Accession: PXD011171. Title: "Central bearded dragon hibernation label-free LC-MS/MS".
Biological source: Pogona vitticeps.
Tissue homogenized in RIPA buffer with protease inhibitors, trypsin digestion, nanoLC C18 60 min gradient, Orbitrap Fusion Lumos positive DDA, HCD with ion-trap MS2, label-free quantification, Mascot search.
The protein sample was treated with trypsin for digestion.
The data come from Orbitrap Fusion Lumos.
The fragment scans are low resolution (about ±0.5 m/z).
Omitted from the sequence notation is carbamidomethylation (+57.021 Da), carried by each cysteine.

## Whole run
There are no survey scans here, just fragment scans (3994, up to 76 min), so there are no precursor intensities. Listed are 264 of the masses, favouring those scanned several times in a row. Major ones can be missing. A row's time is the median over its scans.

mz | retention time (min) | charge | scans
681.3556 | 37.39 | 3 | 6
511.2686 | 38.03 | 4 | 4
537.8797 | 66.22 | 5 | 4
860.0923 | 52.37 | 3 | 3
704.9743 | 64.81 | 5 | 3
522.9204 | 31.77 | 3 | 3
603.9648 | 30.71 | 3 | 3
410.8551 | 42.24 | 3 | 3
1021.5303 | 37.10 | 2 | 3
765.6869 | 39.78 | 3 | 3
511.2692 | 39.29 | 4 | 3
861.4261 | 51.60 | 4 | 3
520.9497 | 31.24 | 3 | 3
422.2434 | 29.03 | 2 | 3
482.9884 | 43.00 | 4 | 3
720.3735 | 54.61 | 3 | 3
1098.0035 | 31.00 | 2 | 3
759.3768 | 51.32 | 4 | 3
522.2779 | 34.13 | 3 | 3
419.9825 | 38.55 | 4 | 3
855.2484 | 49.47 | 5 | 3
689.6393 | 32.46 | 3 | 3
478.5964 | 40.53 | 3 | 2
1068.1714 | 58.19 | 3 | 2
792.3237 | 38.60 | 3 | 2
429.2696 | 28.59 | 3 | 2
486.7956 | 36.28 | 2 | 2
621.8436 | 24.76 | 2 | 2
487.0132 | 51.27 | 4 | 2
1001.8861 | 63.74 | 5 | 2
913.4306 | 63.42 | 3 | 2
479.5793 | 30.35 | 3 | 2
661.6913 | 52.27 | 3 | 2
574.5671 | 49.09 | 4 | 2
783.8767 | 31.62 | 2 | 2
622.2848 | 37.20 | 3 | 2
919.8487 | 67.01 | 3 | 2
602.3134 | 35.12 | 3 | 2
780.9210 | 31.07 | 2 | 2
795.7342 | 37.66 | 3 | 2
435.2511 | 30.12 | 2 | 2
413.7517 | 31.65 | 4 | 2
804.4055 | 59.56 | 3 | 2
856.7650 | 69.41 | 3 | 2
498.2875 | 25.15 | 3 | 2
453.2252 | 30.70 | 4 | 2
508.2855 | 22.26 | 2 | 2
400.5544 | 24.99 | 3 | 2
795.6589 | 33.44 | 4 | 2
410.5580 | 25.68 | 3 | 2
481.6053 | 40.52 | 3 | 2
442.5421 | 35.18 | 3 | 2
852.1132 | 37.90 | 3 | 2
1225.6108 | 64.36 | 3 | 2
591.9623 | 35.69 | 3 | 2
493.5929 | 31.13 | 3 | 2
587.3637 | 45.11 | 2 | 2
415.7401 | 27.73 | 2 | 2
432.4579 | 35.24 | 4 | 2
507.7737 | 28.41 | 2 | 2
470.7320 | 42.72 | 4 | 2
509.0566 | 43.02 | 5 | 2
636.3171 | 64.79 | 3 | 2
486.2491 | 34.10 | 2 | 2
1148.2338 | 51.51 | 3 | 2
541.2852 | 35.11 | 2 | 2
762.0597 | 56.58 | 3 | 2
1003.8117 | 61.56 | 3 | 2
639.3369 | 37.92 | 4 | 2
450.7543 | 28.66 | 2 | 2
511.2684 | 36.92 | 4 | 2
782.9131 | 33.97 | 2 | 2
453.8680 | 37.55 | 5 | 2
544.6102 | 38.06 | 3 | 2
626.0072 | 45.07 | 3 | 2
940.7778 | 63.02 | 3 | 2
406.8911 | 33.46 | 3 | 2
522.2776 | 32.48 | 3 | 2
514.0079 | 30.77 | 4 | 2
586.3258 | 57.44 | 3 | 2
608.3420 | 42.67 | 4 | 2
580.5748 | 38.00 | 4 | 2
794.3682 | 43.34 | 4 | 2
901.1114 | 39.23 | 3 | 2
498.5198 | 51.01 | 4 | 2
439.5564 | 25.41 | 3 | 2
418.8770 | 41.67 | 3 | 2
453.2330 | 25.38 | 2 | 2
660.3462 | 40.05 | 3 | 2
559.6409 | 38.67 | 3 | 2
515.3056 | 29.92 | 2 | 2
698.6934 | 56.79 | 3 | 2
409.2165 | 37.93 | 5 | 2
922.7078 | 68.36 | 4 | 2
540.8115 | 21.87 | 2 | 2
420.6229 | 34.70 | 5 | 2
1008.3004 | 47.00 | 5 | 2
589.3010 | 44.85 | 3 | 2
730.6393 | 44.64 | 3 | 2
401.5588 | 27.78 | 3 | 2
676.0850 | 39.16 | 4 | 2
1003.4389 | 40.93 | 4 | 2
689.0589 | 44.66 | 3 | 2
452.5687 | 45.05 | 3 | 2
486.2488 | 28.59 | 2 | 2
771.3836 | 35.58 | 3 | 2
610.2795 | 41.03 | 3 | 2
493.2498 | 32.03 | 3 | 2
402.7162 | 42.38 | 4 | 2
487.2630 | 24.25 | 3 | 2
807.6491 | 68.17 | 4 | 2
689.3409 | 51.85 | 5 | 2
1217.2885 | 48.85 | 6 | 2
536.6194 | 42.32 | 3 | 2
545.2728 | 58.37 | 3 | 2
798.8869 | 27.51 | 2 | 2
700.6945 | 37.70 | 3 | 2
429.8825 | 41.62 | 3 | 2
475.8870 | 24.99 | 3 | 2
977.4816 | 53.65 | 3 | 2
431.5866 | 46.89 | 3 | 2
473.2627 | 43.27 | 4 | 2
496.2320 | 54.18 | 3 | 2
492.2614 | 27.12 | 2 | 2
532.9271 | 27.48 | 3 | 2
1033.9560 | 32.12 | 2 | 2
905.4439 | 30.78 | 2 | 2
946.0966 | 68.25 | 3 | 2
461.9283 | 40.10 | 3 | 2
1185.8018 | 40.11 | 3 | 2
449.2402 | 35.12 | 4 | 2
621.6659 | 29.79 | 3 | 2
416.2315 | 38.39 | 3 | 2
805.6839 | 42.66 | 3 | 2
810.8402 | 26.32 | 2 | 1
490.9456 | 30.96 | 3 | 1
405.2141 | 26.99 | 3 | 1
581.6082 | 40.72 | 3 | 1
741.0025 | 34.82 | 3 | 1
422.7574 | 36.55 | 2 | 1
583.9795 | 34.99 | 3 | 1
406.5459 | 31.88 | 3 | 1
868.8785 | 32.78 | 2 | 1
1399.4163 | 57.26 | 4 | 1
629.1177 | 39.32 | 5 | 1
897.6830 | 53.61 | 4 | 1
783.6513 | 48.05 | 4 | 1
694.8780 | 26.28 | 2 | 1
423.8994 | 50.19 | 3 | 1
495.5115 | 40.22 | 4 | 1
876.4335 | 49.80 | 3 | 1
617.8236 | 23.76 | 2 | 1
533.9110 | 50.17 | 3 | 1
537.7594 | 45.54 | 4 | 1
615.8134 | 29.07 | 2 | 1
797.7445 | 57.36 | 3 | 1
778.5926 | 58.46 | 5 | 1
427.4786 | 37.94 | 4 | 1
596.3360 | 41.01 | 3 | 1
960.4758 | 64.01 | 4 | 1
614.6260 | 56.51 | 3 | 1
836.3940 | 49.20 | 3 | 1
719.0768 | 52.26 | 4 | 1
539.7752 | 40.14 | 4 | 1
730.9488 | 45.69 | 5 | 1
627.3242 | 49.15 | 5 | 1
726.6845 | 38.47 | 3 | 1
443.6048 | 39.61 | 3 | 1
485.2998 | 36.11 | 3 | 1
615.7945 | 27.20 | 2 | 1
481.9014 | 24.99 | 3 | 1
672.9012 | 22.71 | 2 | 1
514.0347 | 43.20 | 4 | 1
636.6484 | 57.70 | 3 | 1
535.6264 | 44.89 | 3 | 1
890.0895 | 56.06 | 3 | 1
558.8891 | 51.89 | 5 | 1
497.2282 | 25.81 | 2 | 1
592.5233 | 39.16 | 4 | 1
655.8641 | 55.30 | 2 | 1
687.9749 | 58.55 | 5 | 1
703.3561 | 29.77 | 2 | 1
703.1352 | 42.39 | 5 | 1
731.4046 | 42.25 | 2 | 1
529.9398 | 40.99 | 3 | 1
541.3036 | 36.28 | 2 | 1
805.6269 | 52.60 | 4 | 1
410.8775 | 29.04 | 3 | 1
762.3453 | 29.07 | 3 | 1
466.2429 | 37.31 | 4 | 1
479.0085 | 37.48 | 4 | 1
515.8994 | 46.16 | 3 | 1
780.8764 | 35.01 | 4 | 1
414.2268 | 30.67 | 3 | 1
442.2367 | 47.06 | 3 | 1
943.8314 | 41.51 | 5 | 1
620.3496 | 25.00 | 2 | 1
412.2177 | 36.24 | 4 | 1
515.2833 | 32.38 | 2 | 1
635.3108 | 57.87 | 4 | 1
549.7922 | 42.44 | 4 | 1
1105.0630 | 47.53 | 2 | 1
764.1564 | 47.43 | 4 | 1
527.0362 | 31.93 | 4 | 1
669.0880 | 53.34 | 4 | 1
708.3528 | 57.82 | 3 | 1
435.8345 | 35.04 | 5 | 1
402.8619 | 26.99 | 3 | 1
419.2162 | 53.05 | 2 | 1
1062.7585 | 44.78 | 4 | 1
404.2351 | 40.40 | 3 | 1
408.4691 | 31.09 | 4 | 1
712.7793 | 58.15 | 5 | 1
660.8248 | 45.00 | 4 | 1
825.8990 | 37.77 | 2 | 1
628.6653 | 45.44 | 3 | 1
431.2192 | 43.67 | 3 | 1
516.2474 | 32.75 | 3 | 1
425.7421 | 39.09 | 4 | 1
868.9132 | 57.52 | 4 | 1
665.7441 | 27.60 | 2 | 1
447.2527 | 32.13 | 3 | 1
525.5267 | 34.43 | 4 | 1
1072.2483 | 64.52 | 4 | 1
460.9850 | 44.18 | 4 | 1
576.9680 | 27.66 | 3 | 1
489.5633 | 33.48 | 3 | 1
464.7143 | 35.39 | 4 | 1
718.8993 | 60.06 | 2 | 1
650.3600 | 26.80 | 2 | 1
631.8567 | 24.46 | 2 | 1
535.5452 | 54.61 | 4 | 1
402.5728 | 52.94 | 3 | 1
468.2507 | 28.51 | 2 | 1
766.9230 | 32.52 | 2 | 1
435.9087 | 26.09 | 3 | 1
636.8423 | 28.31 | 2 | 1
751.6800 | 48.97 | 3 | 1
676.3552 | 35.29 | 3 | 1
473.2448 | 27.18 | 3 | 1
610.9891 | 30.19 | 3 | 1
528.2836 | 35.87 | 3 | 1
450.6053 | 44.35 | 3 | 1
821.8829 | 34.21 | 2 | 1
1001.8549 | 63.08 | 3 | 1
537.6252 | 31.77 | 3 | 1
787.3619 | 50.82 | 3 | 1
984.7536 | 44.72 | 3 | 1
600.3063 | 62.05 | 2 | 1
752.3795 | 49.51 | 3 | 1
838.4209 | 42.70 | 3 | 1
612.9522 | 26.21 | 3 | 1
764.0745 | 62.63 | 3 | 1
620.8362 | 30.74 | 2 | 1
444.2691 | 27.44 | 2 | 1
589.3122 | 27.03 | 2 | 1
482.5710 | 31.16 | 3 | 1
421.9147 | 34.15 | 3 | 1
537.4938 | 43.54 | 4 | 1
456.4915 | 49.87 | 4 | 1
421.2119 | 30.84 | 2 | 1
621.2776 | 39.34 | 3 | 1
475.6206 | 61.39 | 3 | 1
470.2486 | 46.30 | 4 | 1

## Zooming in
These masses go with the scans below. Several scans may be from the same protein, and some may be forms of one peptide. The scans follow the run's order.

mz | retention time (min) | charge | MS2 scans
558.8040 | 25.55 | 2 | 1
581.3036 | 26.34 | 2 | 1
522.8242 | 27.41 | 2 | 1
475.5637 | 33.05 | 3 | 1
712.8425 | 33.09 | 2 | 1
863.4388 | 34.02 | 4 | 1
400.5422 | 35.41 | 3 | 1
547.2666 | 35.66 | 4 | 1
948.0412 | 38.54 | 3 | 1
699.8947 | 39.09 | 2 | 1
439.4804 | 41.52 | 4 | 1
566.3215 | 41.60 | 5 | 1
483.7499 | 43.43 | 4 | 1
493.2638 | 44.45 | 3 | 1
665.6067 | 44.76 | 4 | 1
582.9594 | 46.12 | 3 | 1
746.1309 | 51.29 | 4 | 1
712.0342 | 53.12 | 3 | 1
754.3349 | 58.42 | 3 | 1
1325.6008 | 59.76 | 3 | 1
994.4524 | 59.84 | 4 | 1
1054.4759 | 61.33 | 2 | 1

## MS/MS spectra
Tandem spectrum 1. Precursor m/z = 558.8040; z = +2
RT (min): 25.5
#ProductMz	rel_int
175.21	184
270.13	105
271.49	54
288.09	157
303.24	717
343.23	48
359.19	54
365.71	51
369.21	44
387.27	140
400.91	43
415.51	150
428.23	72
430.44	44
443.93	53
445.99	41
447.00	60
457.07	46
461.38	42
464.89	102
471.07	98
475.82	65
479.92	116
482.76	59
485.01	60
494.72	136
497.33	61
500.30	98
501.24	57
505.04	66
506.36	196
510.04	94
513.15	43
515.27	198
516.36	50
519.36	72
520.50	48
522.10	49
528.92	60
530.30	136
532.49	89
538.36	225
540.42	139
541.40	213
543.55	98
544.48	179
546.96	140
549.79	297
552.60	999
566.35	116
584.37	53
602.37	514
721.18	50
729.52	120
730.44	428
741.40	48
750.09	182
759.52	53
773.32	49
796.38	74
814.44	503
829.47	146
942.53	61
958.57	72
Peptide matches: {"GTEVKSPDKR": 0.99}
From: Microtubule-associated protein (LOC110082539, A0ABM5GMG3)
Identified fragments: y1+ = 175.21; y2+ = 303.24; y5+ = 602.37; y6+ = 730.44; y6++ = 365.71; y7+ = 829.47; y7++ = 415.51; y8+ = 958.57; y8++ = 479.92; y9++ = 530.30; b3+ = 288.09; b4+ = 387.27; b8+ = 814.44; b9+ = 942.53; b3-H2O+ = 270.13; b4-H2O+ = 369.21; b8-H2O+ = 796.38; a4+ = 359.19; y4+ or b5+ = 515.27; prec-H2O++ = 549.79

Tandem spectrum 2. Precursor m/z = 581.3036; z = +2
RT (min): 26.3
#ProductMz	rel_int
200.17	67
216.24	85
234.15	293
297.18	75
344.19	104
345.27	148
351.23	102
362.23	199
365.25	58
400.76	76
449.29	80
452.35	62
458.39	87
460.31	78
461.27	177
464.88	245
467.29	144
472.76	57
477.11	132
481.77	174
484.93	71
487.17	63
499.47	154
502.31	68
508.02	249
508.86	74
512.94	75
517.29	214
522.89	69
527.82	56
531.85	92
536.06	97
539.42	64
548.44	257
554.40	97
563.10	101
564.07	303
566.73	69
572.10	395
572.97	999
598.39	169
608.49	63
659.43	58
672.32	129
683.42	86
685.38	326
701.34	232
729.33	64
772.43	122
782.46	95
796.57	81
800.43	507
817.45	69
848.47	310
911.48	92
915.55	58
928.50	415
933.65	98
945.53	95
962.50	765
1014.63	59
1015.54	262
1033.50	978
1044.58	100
Peptide matches: {"KANYSHVQSK": 0.99}
From: Microtubule-associated protein (LOC110082539, A0ABM5GMG3)
Identified fragments: y2+ = 234.15; y3+ = 362.23; y4+ = 461.27; y5+ = 598.39; y6+ = 685.38; y7+ = 848.47; y8+ = 962.50; y8++ = 481.77; y9+ = 1033.50; y9++ = 517.29; b2+ = 200.17; b6+ = 701.34; b6++ = 351.23; b7+ = 800.43; b7++ = 400.76; b8+ = 928.50; b8++ = 464.88; b9+ = 1015.54; y2-H2O+ = 216.24; y3-H2O+ = 344.19; y3-NH3+ = 345.27; y8-H2O++ = 472.76; b3-NH3+ = 297.18; b4-NH3+ = 460.31; b6-H2O+ = 683.42; b7-H2O+ = 782.46; b8-NH3+ = 911.48; a4+ = 449.29; a7+ = 772.43; prec-H2O++ = 572.10

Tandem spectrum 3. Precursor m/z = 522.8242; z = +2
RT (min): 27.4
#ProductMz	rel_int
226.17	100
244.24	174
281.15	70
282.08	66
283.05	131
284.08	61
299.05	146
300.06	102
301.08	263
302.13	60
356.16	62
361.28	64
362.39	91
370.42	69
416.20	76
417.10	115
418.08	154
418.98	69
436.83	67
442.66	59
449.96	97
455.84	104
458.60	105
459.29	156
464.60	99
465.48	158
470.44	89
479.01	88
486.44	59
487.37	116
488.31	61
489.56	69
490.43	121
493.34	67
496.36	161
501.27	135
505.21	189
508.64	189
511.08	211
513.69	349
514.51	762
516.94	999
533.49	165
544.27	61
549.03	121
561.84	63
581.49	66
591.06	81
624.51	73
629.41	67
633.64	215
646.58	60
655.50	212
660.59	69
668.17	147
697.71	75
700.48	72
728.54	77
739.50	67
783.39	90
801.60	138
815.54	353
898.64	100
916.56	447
Peptide matches: {"KTSALKTAPK": 0.99}
From: Microtubule-associated protein (LOC110082539, A0ABM5GMG3)
Identified fragments: y2+ = 244.24; y4+ = 416.20; y7+ = 728.54; y8+ = 815.54; y9+ = 916.56; b5+ = 501.27; b6+ = 629.41; b8+ = 801.60; b9+ = 898.64; y2-H2O+ = 226.17; b9++ or y9-H2O++ = 449.96; prec-H2O++ = 513.69

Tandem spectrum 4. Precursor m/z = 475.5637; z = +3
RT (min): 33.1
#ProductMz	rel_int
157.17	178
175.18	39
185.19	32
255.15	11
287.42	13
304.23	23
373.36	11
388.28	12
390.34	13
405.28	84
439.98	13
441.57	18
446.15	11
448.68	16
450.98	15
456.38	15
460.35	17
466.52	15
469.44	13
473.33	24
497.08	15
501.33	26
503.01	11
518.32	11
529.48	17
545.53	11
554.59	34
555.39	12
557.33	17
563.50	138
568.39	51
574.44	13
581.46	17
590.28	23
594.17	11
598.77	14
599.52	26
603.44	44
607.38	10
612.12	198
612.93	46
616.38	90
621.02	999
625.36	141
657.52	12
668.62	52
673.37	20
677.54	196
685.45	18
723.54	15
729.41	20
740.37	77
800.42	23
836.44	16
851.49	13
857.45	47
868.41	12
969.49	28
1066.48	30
Peptide matches: {"AIDRTQDGYTER": 0.99}
From: Synaptic vesicle glycoprotein 2C isoform X1 (SV2C, A0A6J0UHU4)
Identified fragments: y1+ = 175.18; y2+ = 304.23; y3+ = 405.28; y4+ = 568.39; y5+ = 625.36; y6+ = 740.37; y8+ = 969.49; y9++ = 563.50; y10++ = 621.02; y11++ = 677.54; b2+ = 185.19; b6+ = 685.45; b7+ = 800.42; b8+ = 857.45; y10-H2O++ = 612.12; a2+ or y1-H2O+ = 157.17

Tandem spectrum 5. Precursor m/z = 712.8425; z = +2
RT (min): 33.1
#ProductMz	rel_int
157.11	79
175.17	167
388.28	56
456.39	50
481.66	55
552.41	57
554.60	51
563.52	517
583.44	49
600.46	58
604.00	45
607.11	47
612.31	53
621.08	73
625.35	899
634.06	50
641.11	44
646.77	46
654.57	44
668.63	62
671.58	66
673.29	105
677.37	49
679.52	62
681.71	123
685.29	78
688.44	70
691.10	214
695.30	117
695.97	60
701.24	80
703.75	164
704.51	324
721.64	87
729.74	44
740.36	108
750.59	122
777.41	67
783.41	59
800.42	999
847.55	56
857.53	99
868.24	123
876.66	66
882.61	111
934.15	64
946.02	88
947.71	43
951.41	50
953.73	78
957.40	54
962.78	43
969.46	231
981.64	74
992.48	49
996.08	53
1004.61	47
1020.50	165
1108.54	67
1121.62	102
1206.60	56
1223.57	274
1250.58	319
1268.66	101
Same neutral mass as scan 4, at another charge and at about the same time. Recurring here: that scan's b7+, b8+, y1+, y5+, y6+, y8+, y9++ and y11++.
Peptide matches: {"AIDRTQDGYTER": 0.99}
From: Synaptic vesicle glycoprotein 2C isoform X1 (SV2C, A0A6J0UHU4)
Identified fragments: y1+ = 175.17; y5+ = 625.35; y6+ = 740.36; y7+ = 868.24; y8+ = 969.46; y9++ = 563.52; y11++ = 677.37; b4+ = 456.39; b6+ = 685.29; b7+ = 800.42; b8+ = 857.53; b9+ = 1020.50; b10+ = 1121.62; b11+ = 1250.58; y3-NH3+ = 388.28; y8-H2O+ = 951.41; y9-NH3+ = 1108.54; y10-NH3+ = 1223.57; b7-NH3+ = 783.41; a9+ = 992.48; prec-H2O++ = 703.75

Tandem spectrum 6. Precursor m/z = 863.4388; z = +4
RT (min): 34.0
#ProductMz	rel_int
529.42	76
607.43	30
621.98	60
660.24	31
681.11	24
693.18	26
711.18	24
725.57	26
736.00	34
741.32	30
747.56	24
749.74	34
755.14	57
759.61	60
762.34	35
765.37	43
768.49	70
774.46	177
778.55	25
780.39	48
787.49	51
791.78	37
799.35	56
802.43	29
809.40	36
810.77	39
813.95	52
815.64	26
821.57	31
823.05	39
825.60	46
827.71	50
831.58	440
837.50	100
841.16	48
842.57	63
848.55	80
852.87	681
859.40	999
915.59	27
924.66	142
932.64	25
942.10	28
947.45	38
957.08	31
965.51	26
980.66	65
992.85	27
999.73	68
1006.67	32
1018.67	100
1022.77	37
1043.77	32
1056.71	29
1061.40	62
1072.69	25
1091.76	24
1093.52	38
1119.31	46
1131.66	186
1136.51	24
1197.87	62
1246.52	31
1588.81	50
Peptide matches: {"SAARPTTTRDRPPVRAEPSGTDSPHENHALAR": 0.90}
From: TP53-binding protein 1 isoform X1 (TP53BP1, A0ABM5EWY4)
Identified fragments: y8+ = 947.45; y10+ = 1131.66; y15+ = 1588.81; y23+++ = 837.50; b18++ = 980.66; b22+++ = 774.46

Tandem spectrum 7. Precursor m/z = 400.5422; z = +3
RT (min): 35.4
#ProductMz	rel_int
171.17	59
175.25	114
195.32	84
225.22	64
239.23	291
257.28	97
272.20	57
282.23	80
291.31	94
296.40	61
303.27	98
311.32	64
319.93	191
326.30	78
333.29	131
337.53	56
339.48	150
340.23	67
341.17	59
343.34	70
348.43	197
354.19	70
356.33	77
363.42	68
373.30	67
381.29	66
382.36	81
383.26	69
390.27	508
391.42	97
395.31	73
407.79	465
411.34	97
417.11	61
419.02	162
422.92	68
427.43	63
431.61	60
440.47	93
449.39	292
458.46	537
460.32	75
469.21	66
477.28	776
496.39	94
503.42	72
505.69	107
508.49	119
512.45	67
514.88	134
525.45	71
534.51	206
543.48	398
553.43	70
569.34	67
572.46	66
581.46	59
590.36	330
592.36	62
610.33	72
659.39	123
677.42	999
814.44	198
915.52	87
Peptide matches: {"GGGLTHSLSGGTR": 0.99}
From: ProSAAS (PCSK1N, A0A6J0VAV9)
Identified fragments: y1+ = 175.25; y3+ = 333.29; y4+ = 390.27; y5+ = 477.28; y5++ = 239.23; y6+ = 590.36; y7+ = 677.42; y7++ = 339.48; y8+ = 814.44; y8++ = 407.79; y9+ = 915.52; y9++ = 458.46; y10++ = 514.88; y11++ = 543.48; b7+ = 610.33; y4-NH3+ = 373.30; y5-NH3+ = 460.32; y7-H2O+ = 659.39; y9-H2O++ = 449.39; y11-H2O++ = 534.51; b7-H2O+ = 592.36; y4+ isotope = 391.42

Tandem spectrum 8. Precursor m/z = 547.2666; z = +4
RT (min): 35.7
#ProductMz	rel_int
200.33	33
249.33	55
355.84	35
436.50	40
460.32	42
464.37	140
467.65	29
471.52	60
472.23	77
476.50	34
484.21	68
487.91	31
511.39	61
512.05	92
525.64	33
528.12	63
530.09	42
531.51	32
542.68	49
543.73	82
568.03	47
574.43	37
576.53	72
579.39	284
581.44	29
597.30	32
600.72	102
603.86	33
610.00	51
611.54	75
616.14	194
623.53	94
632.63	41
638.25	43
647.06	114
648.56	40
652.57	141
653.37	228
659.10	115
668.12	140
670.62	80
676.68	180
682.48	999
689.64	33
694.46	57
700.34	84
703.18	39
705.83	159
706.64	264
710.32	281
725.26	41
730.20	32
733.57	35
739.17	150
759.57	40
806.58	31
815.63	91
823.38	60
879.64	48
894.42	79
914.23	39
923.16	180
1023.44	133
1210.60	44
Peptide matches: {"AAAQSKLNNHKEAIMDCER": 0.99}
From: Small glutamine-rich tetratricopeptide repeat-containing protein beta isoform X1 (SGTB, A0A6J0SSJ4)
Identified fragments: y3+ = 464.37; y4+ = 579.39; y5+ = 710.32; y5++ = 355.84; y6+ = 823.38; y7+ = 894.42; y8+ = 1023.44; y9++ = 576.53; y13++ = 815.63; y14++ = 879.64; y15++ = 923.16; y18+++ = 705.83; b7+ = 670.62; b12++ = 647.06; b13++ = 682.48; b14++ = 739.17; b7-NH3+ = 653.37; b7-H2O+ or y16-H2O+++ = 652.57

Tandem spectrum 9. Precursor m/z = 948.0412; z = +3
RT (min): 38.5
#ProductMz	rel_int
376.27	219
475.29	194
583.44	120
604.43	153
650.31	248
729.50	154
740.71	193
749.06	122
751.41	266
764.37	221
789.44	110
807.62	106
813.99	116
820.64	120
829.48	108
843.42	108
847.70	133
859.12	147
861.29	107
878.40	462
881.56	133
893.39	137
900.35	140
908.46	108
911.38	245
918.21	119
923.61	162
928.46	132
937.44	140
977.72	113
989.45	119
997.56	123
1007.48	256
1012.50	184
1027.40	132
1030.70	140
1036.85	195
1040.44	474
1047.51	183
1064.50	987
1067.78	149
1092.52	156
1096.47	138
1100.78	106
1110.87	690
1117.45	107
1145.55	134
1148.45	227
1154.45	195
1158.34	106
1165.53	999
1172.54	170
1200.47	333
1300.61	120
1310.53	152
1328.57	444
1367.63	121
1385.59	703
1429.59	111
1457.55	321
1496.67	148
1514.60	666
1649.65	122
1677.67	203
Peptide matches: {"SREGGYTCECQEGYTGENCEVNSR": 0.99}
From: Cadherin EGF LAG seven-pass G-type receptor 2 (CELSR2, A0ABM5G4N6)
Identified fragments: y3+ = 376.27; y4+ = 475.29; y5+ = 604.43; y6+ = 764.37; y7+ = 878.40; y8+ = 1007.48; y9+ = 1064.50; y10+ = 1165.53; y10++ = 583.44; y12+ = 1385.59; b6+ = 650.31; b7+ = 751.41; b8+ = 911.38; b9+ = 1040.44; b10+ = 1200.47; b12+ = 1457.55; b12++ = 729.50; b14+ = 1677.67; y8-H2O+ = 989.45; y10-NH3+ = 1148.45; y12-H2O+ = 1367.63; b19-H2O++ = 1110.87; b13-H2O++ or y13-H2O++ = 749.06; b11-H2O+ or y11-H2O+ = 1310.53; y11+ or b11+ = 1328.57; y13-H2O+ or b13-H2O+ = 1496.67; y13+ or b13+ = 1514.60

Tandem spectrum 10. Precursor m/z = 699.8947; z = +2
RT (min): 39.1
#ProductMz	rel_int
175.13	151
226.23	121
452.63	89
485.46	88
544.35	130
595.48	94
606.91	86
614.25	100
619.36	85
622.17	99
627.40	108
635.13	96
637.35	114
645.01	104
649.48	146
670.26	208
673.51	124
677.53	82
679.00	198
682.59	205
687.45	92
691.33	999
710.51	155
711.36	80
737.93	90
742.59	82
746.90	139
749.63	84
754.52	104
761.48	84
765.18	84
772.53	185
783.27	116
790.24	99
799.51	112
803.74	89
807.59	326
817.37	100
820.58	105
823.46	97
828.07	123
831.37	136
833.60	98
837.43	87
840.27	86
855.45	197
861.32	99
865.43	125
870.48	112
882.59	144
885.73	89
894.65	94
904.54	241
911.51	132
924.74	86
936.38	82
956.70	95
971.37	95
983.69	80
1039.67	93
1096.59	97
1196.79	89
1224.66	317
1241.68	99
Peptide matches: {"[Acetyl]-AASAKRVEQLQR": 0.70}
From: Ubiquitin-like modifier-activating enzyme 5 (UBA5, A0A6J0UHW9), if the peptide is right
Identified fragments: y1+ = 175.13; y4+ = 544.35; y5+ = 673.51; y6+ = 772.53; b6+ = 627.40; b8+ = 855.45; b9+ = 983.69; b10+ = 1096.59; b11+ = 1224.66; y7-NH3+ = 911.51; b8-H2O+ = 837.43; prec-H2O++ = 691.33

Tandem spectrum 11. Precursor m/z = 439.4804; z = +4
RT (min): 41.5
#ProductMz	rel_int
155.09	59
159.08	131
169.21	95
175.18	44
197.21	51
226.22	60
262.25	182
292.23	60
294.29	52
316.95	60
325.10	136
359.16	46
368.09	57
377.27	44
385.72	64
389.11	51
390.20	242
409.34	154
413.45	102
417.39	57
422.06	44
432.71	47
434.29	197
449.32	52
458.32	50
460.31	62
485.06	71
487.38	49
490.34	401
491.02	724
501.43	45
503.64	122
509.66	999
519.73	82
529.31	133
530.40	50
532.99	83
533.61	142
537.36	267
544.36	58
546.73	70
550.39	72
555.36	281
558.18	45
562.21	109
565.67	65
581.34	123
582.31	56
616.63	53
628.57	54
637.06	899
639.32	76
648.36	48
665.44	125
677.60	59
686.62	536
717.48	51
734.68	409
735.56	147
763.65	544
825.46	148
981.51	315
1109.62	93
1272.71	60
Peptide matches: {"ASAGPVYKGVCKQFSR": 0.99}
From: Cold shock domain-containing protein C2 isoform X1 (CSDC2, A0A6J0T4J4)
Identified fragments: y1+ = 175.18; y2+ = 262.25; y3+ = 409.34; y4+ = 537.36; y5+ = 665.44; y6+ = 825.46; y6++ = 413.45; y8+ = 981.51; y9+ = 1109.62; y9++ = 555.36; y10+ = 1272.71; y10++ = 637.06; y11++ = 686.62; y12++ = 734.68; y12+++ = 490.34; y13++ = 763.65; y13+++ = 509.66; y14+++ = 532.99; y15+++ = 562.21; b2+ = 159.08; y5-NH3+ = 648.36; y13-H2O+++ or y13-NH3+++ = 503.64

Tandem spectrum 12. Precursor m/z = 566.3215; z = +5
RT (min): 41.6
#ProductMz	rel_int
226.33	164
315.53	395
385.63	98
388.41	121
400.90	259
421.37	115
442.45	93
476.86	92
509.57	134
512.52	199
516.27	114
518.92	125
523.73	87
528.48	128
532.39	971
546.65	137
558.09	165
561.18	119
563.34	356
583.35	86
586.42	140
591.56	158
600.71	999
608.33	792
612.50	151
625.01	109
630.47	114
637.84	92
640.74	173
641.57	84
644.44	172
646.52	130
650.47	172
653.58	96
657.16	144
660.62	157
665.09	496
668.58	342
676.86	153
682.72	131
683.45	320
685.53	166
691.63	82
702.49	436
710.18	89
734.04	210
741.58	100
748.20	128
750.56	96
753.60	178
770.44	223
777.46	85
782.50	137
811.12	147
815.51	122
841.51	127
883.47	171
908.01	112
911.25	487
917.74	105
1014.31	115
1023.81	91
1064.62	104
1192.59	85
Peptide matches: {"TAPKTSPVPKPSRPPTSVSAPDLKNVR": 0.90}
From: Microtubule-associated protein (LOC110082539, A0ABM5GMG3)
Identified fragments: y3+ = 388.41; y4+ = 516.27; y5++ = 315.53; y7+ = 841.51; y7++ = 421.37; y15+++ = 546.65; y17++ = 911.25; y19++ = 1023.81; b6+ = 586.42; b7+ = 683.45; b8+ = 782.50

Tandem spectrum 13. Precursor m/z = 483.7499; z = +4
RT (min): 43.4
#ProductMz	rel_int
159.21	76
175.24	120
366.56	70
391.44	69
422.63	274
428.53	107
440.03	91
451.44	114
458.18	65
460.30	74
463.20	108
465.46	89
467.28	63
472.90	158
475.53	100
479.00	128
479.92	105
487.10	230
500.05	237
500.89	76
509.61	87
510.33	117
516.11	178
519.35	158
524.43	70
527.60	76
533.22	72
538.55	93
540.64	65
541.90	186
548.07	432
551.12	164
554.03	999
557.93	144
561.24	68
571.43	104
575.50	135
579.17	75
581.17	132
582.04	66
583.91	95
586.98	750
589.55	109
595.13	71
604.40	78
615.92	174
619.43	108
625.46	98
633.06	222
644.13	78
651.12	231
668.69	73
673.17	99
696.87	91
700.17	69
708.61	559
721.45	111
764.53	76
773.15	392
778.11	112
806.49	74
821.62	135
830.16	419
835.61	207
Peptide matches: {"SSVNEDEAKAETIRNLR": 0.99}
From: Synapsin-2 (SYN2, A0A6J0UDL7)
Identified fragments: y7++ = 451.44; y8++ = 487.10; y9++ = 551.12; y10+++ = 391.44; y11++ = 651.12; y12++ = 708.61; y13++ = 773.15; y14++ = 830.16; y14+++ = 554.03; y16+++ = 615.92; y1+ or b2+ = 175.24

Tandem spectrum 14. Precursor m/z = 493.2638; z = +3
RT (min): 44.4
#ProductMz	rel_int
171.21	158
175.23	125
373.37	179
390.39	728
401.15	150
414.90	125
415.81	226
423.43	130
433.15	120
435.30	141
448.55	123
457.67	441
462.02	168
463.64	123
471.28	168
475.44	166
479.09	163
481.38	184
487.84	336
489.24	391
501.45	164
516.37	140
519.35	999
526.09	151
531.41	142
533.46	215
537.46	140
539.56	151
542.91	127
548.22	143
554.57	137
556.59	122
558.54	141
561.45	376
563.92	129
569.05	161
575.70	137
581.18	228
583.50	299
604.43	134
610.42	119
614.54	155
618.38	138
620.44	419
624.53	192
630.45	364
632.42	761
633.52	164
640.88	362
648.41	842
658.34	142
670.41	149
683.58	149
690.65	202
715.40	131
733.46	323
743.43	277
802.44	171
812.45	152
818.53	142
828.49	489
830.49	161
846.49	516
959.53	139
Peptide matches: {"TRFGVSPTLEGSAR": 0.99}
From: Serine/threonine-protein phosphatase 6 regulatory subunit 2 isoform X4 (PPP6R2, A0ABM5GLA1)
Identified fragments: y1+ = 175.23; y4+ = 390.39; y5+ = 519.35; y6+ = 632.42; y7+ = 733.46; y8+ = 830.49; y8++ = 415.81; y11++ = 537.46; b5+ = 561.45; b6+ = 648.41; b7++ = 373.37; b8+ = 846.49; b9+ = 959.53; b6-H2O+ = 630.45; b8-H2O+ = 828.49; b8-H2O++ = 414.90; a6+ = 620.44; y6+ isotope = 633.52

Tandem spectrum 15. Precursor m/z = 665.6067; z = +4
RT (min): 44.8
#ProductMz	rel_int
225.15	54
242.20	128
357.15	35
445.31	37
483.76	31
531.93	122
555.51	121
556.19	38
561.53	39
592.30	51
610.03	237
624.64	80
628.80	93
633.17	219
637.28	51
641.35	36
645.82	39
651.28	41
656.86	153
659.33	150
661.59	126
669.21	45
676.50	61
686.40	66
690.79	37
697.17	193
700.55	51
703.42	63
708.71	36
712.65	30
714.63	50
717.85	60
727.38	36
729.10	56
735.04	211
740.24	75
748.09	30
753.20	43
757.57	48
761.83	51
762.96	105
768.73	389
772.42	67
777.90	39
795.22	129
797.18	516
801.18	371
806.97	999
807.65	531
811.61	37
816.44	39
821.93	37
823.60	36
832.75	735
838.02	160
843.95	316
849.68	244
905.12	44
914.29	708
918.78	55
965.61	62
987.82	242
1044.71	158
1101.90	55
Peptide matches: {"LQDTNNFYAGGQTKRPPKLGQIGR": 0.99}
From: Calcium/calmodulin-dependent protein kinase II inhibitor 1 (CAMK2N1, A0A6J0SK92)
Identified fragments: y9+ = 965.61; y13++ = 740.24; y15++ = 797.18; y15+++ = 531.93; y16++ = 832.75; y16+++ = 555.51; y17++ = 914.29; y17+++ = 610.03; y18++ = 987.82; y19++ = 1044.71; y20++ = 1101.90; y20+++ = 735.04; y22+++ = 806.97; y23+++ = 849.68; b2+ = 242.20; b3+ = 357.15; b6+ = 686.40; b2-NH3+ = 225.15; b7-NH3+ = 816.44; y14++ or y21+++ = 768.73

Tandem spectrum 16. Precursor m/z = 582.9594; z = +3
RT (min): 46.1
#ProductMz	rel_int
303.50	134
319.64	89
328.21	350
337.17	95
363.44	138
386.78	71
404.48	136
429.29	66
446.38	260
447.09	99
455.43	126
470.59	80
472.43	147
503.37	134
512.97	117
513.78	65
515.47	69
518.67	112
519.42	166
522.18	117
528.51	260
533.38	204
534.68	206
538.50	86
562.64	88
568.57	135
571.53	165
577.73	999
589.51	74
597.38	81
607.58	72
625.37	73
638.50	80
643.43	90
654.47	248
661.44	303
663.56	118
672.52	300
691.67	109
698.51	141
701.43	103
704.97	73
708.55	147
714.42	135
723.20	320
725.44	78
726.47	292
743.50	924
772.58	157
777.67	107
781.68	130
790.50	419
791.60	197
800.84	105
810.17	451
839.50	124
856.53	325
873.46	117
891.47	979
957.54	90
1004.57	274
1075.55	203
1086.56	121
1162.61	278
Peptide matches: {"KGDGNISAITEKETHF": 0.99}
From: Transporter (SLC6A11, A0A6J0VFU2)
Identified fragments: y4+ = 533.38; y5+ = 661.44; y6+ = 790.50; y7+ = 891.47; y7++ = 446.38; y8+ = 1004.57; y9+ = 1075.55; y9++ = 538.50; y10+ = 1162.61; y11++ = 638.50; y14++ = 781.68; y15++ = 810.17; b5+ = 472.43; b8+ = 743.50; b9+ = 856.53; b10+ = 957.54; b11+ = 1086.56; b14++ = 723.20; y5-H2O+ = 643.43; y7-H2O+ = 873.46; b7-H2O+ = 654.47; b8-H2O+ = 725.44; b8-H2O++ = 363.44; b13-H2O++ = 663.56; b13++ or b7+ = 672.52

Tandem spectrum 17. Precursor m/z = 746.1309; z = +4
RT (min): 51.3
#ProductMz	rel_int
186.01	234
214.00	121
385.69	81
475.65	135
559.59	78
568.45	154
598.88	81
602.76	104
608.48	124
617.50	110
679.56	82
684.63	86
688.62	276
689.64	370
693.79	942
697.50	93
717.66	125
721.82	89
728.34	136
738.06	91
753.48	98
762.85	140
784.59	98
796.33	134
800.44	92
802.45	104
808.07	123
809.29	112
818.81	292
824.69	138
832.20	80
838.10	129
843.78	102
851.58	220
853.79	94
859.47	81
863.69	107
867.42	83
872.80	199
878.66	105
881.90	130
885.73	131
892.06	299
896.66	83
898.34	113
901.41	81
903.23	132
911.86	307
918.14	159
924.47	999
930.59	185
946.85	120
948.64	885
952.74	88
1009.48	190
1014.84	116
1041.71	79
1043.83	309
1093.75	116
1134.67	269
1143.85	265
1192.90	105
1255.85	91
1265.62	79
Peptide matches: {"VLPGTEVTVGHEEEQGGKWPYAGTAGAIK": 0.99}
From: Glutamine amidotransferase-like class 1 domain-containing protein 3, mitochondrial (GATD3, A0ABM5FY16)
Identified fragments: y7+ = 617.50; y8+ = 688.62; y9+ = 851.58; y10+ = 948.64; y11+ = 1134.67; y17++ = 881.90; y18++ = 946.85; y20++ = 1043.83; y22++ = 1143.85; b9+ = 896.66; b16++ = 832.20; b18++ = 924.47; y10-H2O+ = 930.59

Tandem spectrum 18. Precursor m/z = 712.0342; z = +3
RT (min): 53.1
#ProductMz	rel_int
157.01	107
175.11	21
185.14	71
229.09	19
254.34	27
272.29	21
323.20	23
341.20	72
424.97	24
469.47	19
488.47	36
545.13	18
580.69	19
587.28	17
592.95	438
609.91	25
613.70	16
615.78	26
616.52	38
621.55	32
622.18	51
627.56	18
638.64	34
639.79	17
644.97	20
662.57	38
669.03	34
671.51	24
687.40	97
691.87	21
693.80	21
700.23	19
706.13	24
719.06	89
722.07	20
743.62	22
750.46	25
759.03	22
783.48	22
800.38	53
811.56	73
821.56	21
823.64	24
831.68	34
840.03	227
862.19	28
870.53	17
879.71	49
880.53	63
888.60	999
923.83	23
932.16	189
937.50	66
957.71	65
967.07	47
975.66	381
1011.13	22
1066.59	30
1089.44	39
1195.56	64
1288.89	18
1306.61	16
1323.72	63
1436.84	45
Peptide matches: {"ALSSPGGQLQEEHLAQALER": 0.99}
From: ProSAAS (PCSK1N, A0A6J0VAV9)
Identified fragments: y1+ = 175.11; y4+ = 488.47; y5+ = 616.52; y6+ = 687.40; y7+ = 800.38; y8+ = 937.50; y9+ = 1066.59; y10+ = 1195.56; y11+ = 1323.72; y11++ = 662.57; y12+ = 1436.84; y12++ = 719.06; y15++ = 840.03; y16++ = 888.60; y16+++ = 592.95; y17++ = 932.16; y18++ = 975.66; b2+ = 185.14; b3+ = 272.29; b4-H2O+ = 341.20; y1-H2O+ or a2+ = 157.01

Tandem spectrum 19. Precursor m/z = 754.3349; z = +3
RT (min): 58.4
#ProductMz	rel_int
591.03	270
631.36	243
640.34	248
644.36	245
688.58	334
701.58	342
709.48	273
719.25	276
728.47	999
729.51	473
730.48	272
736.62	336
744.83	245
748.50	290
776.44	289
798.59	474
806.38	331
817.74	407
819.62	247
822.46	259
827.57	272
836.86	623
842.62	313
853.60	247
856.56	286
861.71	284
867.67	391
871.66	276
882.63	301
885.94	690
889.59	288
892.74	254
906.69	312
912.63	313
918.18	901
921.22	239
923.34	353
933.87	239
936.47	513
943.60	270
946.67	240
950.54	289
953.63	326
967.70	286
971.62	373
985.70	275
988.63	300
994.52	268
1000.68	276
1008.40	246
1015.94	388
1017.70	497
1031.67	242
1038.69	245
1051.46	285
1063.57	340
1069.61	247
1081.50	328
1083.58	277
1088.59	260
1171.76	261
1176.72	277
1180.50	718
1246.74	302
Peptide matches: {"GWAKFTDFQPFCCSEAGPR": 0.90}
From: Serine/threonine-protein phosphatase 6 regulatory subunit 2 isoform X4 (PPP6R2, A0ABM5GLA1)
Identified fragments: y7+ = 776.44; y8+ = 936.47; y9+ = 1083.58; y10+ = 1180.50; y10++ = 591.03; y12++ = 728.47; b7+ = 806.38; b9+ = 1081.50; prec-H2O+++ = 748.50

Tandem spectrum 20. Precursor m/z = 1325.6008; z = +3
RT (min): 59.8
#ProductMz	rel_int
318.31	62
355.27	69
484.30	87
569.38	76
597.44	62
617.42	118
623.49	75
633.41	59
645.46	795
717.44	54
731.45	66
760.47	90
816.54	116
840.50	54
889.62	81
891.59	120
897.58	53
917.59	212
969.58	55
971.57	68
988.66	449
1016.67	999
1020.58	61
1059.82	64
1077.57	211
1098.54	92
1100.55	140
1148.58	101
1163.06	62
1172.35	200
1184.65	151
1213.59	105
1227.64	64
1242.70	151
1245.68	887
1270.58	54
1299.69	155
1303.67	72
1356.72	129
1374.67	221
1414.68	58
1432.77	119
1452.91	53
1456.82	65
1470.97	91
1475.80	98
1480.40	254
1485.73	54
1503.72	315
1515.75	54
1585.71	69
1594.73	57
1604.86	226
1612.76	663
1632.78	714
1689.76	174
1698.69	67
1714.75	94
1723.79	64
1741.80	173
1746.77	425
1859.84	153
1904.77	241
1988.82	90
Peptide matches: {"SLPNRYWVPEGGFEPQEELGGEEEPAGEMDPEMLR": 0.99}
From: ProSAAS (PCSK1N, A0A6J0VAV9)
Identified fragments: y5+ = 645.46; y6+ = 760.47; y7+ = 891.59; y8+ = 1020.58; y9+ = 1077.57; y10+ = 1148.58; y11+ = 1245.68; y11++ = 623.49; y12+ = 1374.67; y13+ = 1503.72; y14+ = 1632.78; y15+ = 1689.76; y16+ = 1746.77; y17+ = 1859.84; y18+ = 1988.82; y19++ = 1059.82; y27++ = 1480.40; b6+ = 731.45; b7+ = 917.59; b8+ = 1016.67; b10+ = 1242.70; b11+ = 1299.69; b12+ = 1356.72; b31++ = 1714.75; a7+ = 889.62; a8+ = 988.66; a13+ = 1475.80; a14+ = 1604.86; b21++ or y21++ = 1172.35

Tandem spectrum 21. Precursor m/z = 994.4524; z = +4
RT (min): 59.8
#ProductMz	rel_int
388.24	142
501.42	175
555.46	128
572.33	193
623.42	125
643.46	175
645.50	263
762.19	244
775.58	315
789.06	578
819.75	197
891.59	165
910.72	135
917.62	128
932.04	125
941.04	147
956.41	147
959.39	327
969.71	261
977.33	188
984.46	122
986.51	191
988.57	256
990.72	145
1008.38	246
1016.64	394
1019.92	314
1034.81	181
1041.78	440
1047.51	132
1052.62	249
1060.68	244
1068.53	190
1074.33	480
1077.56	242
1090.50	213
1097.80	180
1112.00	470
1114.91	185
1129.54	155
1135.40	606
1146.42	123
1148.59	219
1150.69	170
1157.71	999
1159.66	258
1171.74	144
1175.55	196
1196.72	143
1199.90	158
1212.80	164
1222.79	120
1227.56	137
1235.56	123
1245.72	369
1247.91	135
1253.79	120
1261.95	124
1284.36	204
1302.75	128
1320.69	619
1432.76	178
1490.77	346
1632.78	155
Same neutral mass as scan 20, in a different charge state and at about the same time. The peaks in common include that scan's b8+, y5+, y7+, y9+, y10+, y11+, y11++ and y14+.
Peptide matches: {"SLPNRYWVPEGGFEPQEELGGEEEPAGEMDPEMLR": 0.90}
From: ProSAAS (PCSK1N, A0A6J0VAV9)
Identified fragments: y5+ = 645.50; y7+ = 891.59; y9+ = 1077.56; y10+ = 1148.59; y11+ = 1245.72; y11++ = 623.42; y14+ = 1632.78; b7+ = 917.62; b8+ = 1016.64

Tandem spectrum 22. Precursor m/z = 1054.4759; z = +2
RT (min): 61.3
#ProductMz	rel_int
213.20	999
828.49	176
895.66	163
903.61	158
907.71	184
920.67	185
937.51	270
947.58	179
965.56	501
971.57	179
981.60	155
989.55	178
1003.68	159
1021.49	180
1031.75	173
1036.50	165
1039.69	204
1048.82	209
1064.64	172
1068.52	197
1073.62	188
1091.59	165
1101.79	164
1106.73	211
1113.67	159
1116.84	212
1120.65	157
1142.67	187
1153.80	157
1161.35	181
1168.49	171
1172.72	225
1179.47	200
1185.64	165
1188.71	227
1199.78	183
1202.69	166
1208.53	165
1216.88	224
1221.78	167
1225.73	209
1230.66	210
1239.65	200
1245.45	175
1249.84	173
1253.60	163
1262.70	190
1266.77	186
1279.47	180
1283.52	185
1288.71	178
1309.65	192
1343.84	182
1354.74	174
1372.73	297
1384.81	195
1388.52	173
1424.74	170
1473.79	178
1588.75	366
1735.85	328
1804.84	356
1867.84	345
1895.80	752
Peptide matches: {"ISAEDALQHPYFTDFCPP": 0.90}
From: Cell division protein kinase 5 (CDK5, A0ABM5GM49)
Identified fragments: y2+ = 213.20; b8+ = 828.49; b9+ = 965.56; b11+ = 1225.73; b12+ = 1372.73; b13+ = 1473.79; b14+ = 1588.75; b15+ = 1735.85; b16+ = 1895.80; y10-H2O+ = 1262.70; b9-H2O+ = 947.58; b11-NH3+ = 1208.53; b12-H2O+ = 1354.74; a9+ = 937.51

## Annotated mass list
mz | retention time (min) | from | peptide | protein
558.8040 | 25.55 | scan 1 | GTEVKSPDKR | Microtubule-associated protein (A0ABM5GMG3)
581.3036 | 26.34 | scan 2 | KANYSHVQSK | Microtubule-associated protein (A0ABM5GMG3)
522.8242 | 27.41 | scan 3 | KTSALKTAPK | Microtubule-associated protein (A0ABM5GMG3)
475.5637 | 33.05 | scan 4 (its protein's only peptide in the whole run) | AIDRTQDGYTER | SV2C (rests on one peptide)
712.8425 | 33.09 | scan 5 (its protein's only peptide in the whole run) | AIDRTQDGYTER | SV2C (rests on one peptide)
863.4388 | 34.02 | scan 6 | SAARPTTTRDRPPVRAEPSGTDSPHENHALAR | TP53BP1
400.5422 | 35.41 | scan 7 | GGGLTHSLSGGTR | PCSK1N
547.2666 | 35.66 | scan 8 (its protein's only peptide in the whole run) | AAAQSKLNNHKEAIMDCER | SGTB (rests on one peptide)
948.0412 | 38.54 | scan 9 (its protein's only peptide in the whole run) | SREGGYTCECQEGYTGENCEVNSR | CELSR2 (rests on one peptide)
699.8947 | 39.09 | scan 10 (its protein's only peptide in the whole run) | [Acetyl]-AASAKRVEQLQR (uncertain) | UBA5, if the peptide is right (rests on one peptide)
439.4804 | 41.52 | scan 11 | ASAGPVYKGVCKQFSR | CSDC2
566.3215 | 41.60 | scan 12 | TAPKTSPVPKPSRPPTSVSAPDLKNVR | Microtubule-associated protein (A0ABM5GMG3)
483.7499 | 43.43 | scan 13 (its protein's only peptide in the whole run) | SSVNEDEAKAETIRNLR | SYN2 (rests on one peptide)
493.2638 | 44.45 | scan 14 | TRFGVSPTLEGSAR | PPP6R2
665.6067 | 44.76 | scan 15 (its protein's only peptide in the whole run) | LQDTNNFYAGGQTKRPPKLGQIGR | CAMK2N1 (rests on one peptide)
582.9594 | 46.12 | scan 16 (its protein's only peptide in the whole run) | KGDGNISAITEKETHF | SLC6A11 (rests on one peptide)
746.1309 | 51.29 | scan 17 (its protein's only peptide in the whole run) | VLPGTEVTVGHEEEQGGKWPYAGTAGAIK | GATD3 (rests on one peptide)
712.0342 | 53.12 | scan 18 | ALSSPGGQLQEEHLAQALER | PCSK1N
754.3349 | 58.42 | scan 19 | GWAKFTDFQPFCCSEAGPR | PPP6R2
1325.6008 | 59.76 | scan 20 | SLPNRYWVPEGGFEPQEELGGEEEPAGEMDPEMLR | PCSK1N
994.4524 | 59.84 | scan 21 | SLPNRYWVPEGGFEPQEELGGEEEPAGEMDPEMLR | PCSK1N
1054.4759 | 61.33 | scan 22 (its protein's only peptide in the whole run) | ISAEDALQHPYFTDFCPP | CDK5 (rests on one peptide)

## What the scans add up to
- Scans 1, 2, 3 and 12: 4 peptides of Microtubule-associated protein (LOC110082539, A0ABM5GMG3). These scans cover residues 2137-2146, 2267-2299 and 2363-2372 of its 2508 residues.
- Scans 7, 18, 20 and 21: 3 peptides of ProSAAS (PCSK1N, A0A6J0VAV9). These scans cover residues 89-101, 136-155 and 244-278 of its 363 residues.
- Scans 14 and 19: 2 peptides of Serine/threonine-protein phosphatase 6 regulatory subunit 2 isoform X4 (PPP6R2, A0ABM5GLA1). These scans cover residues 657-670 and 761-779 of its 939 residues.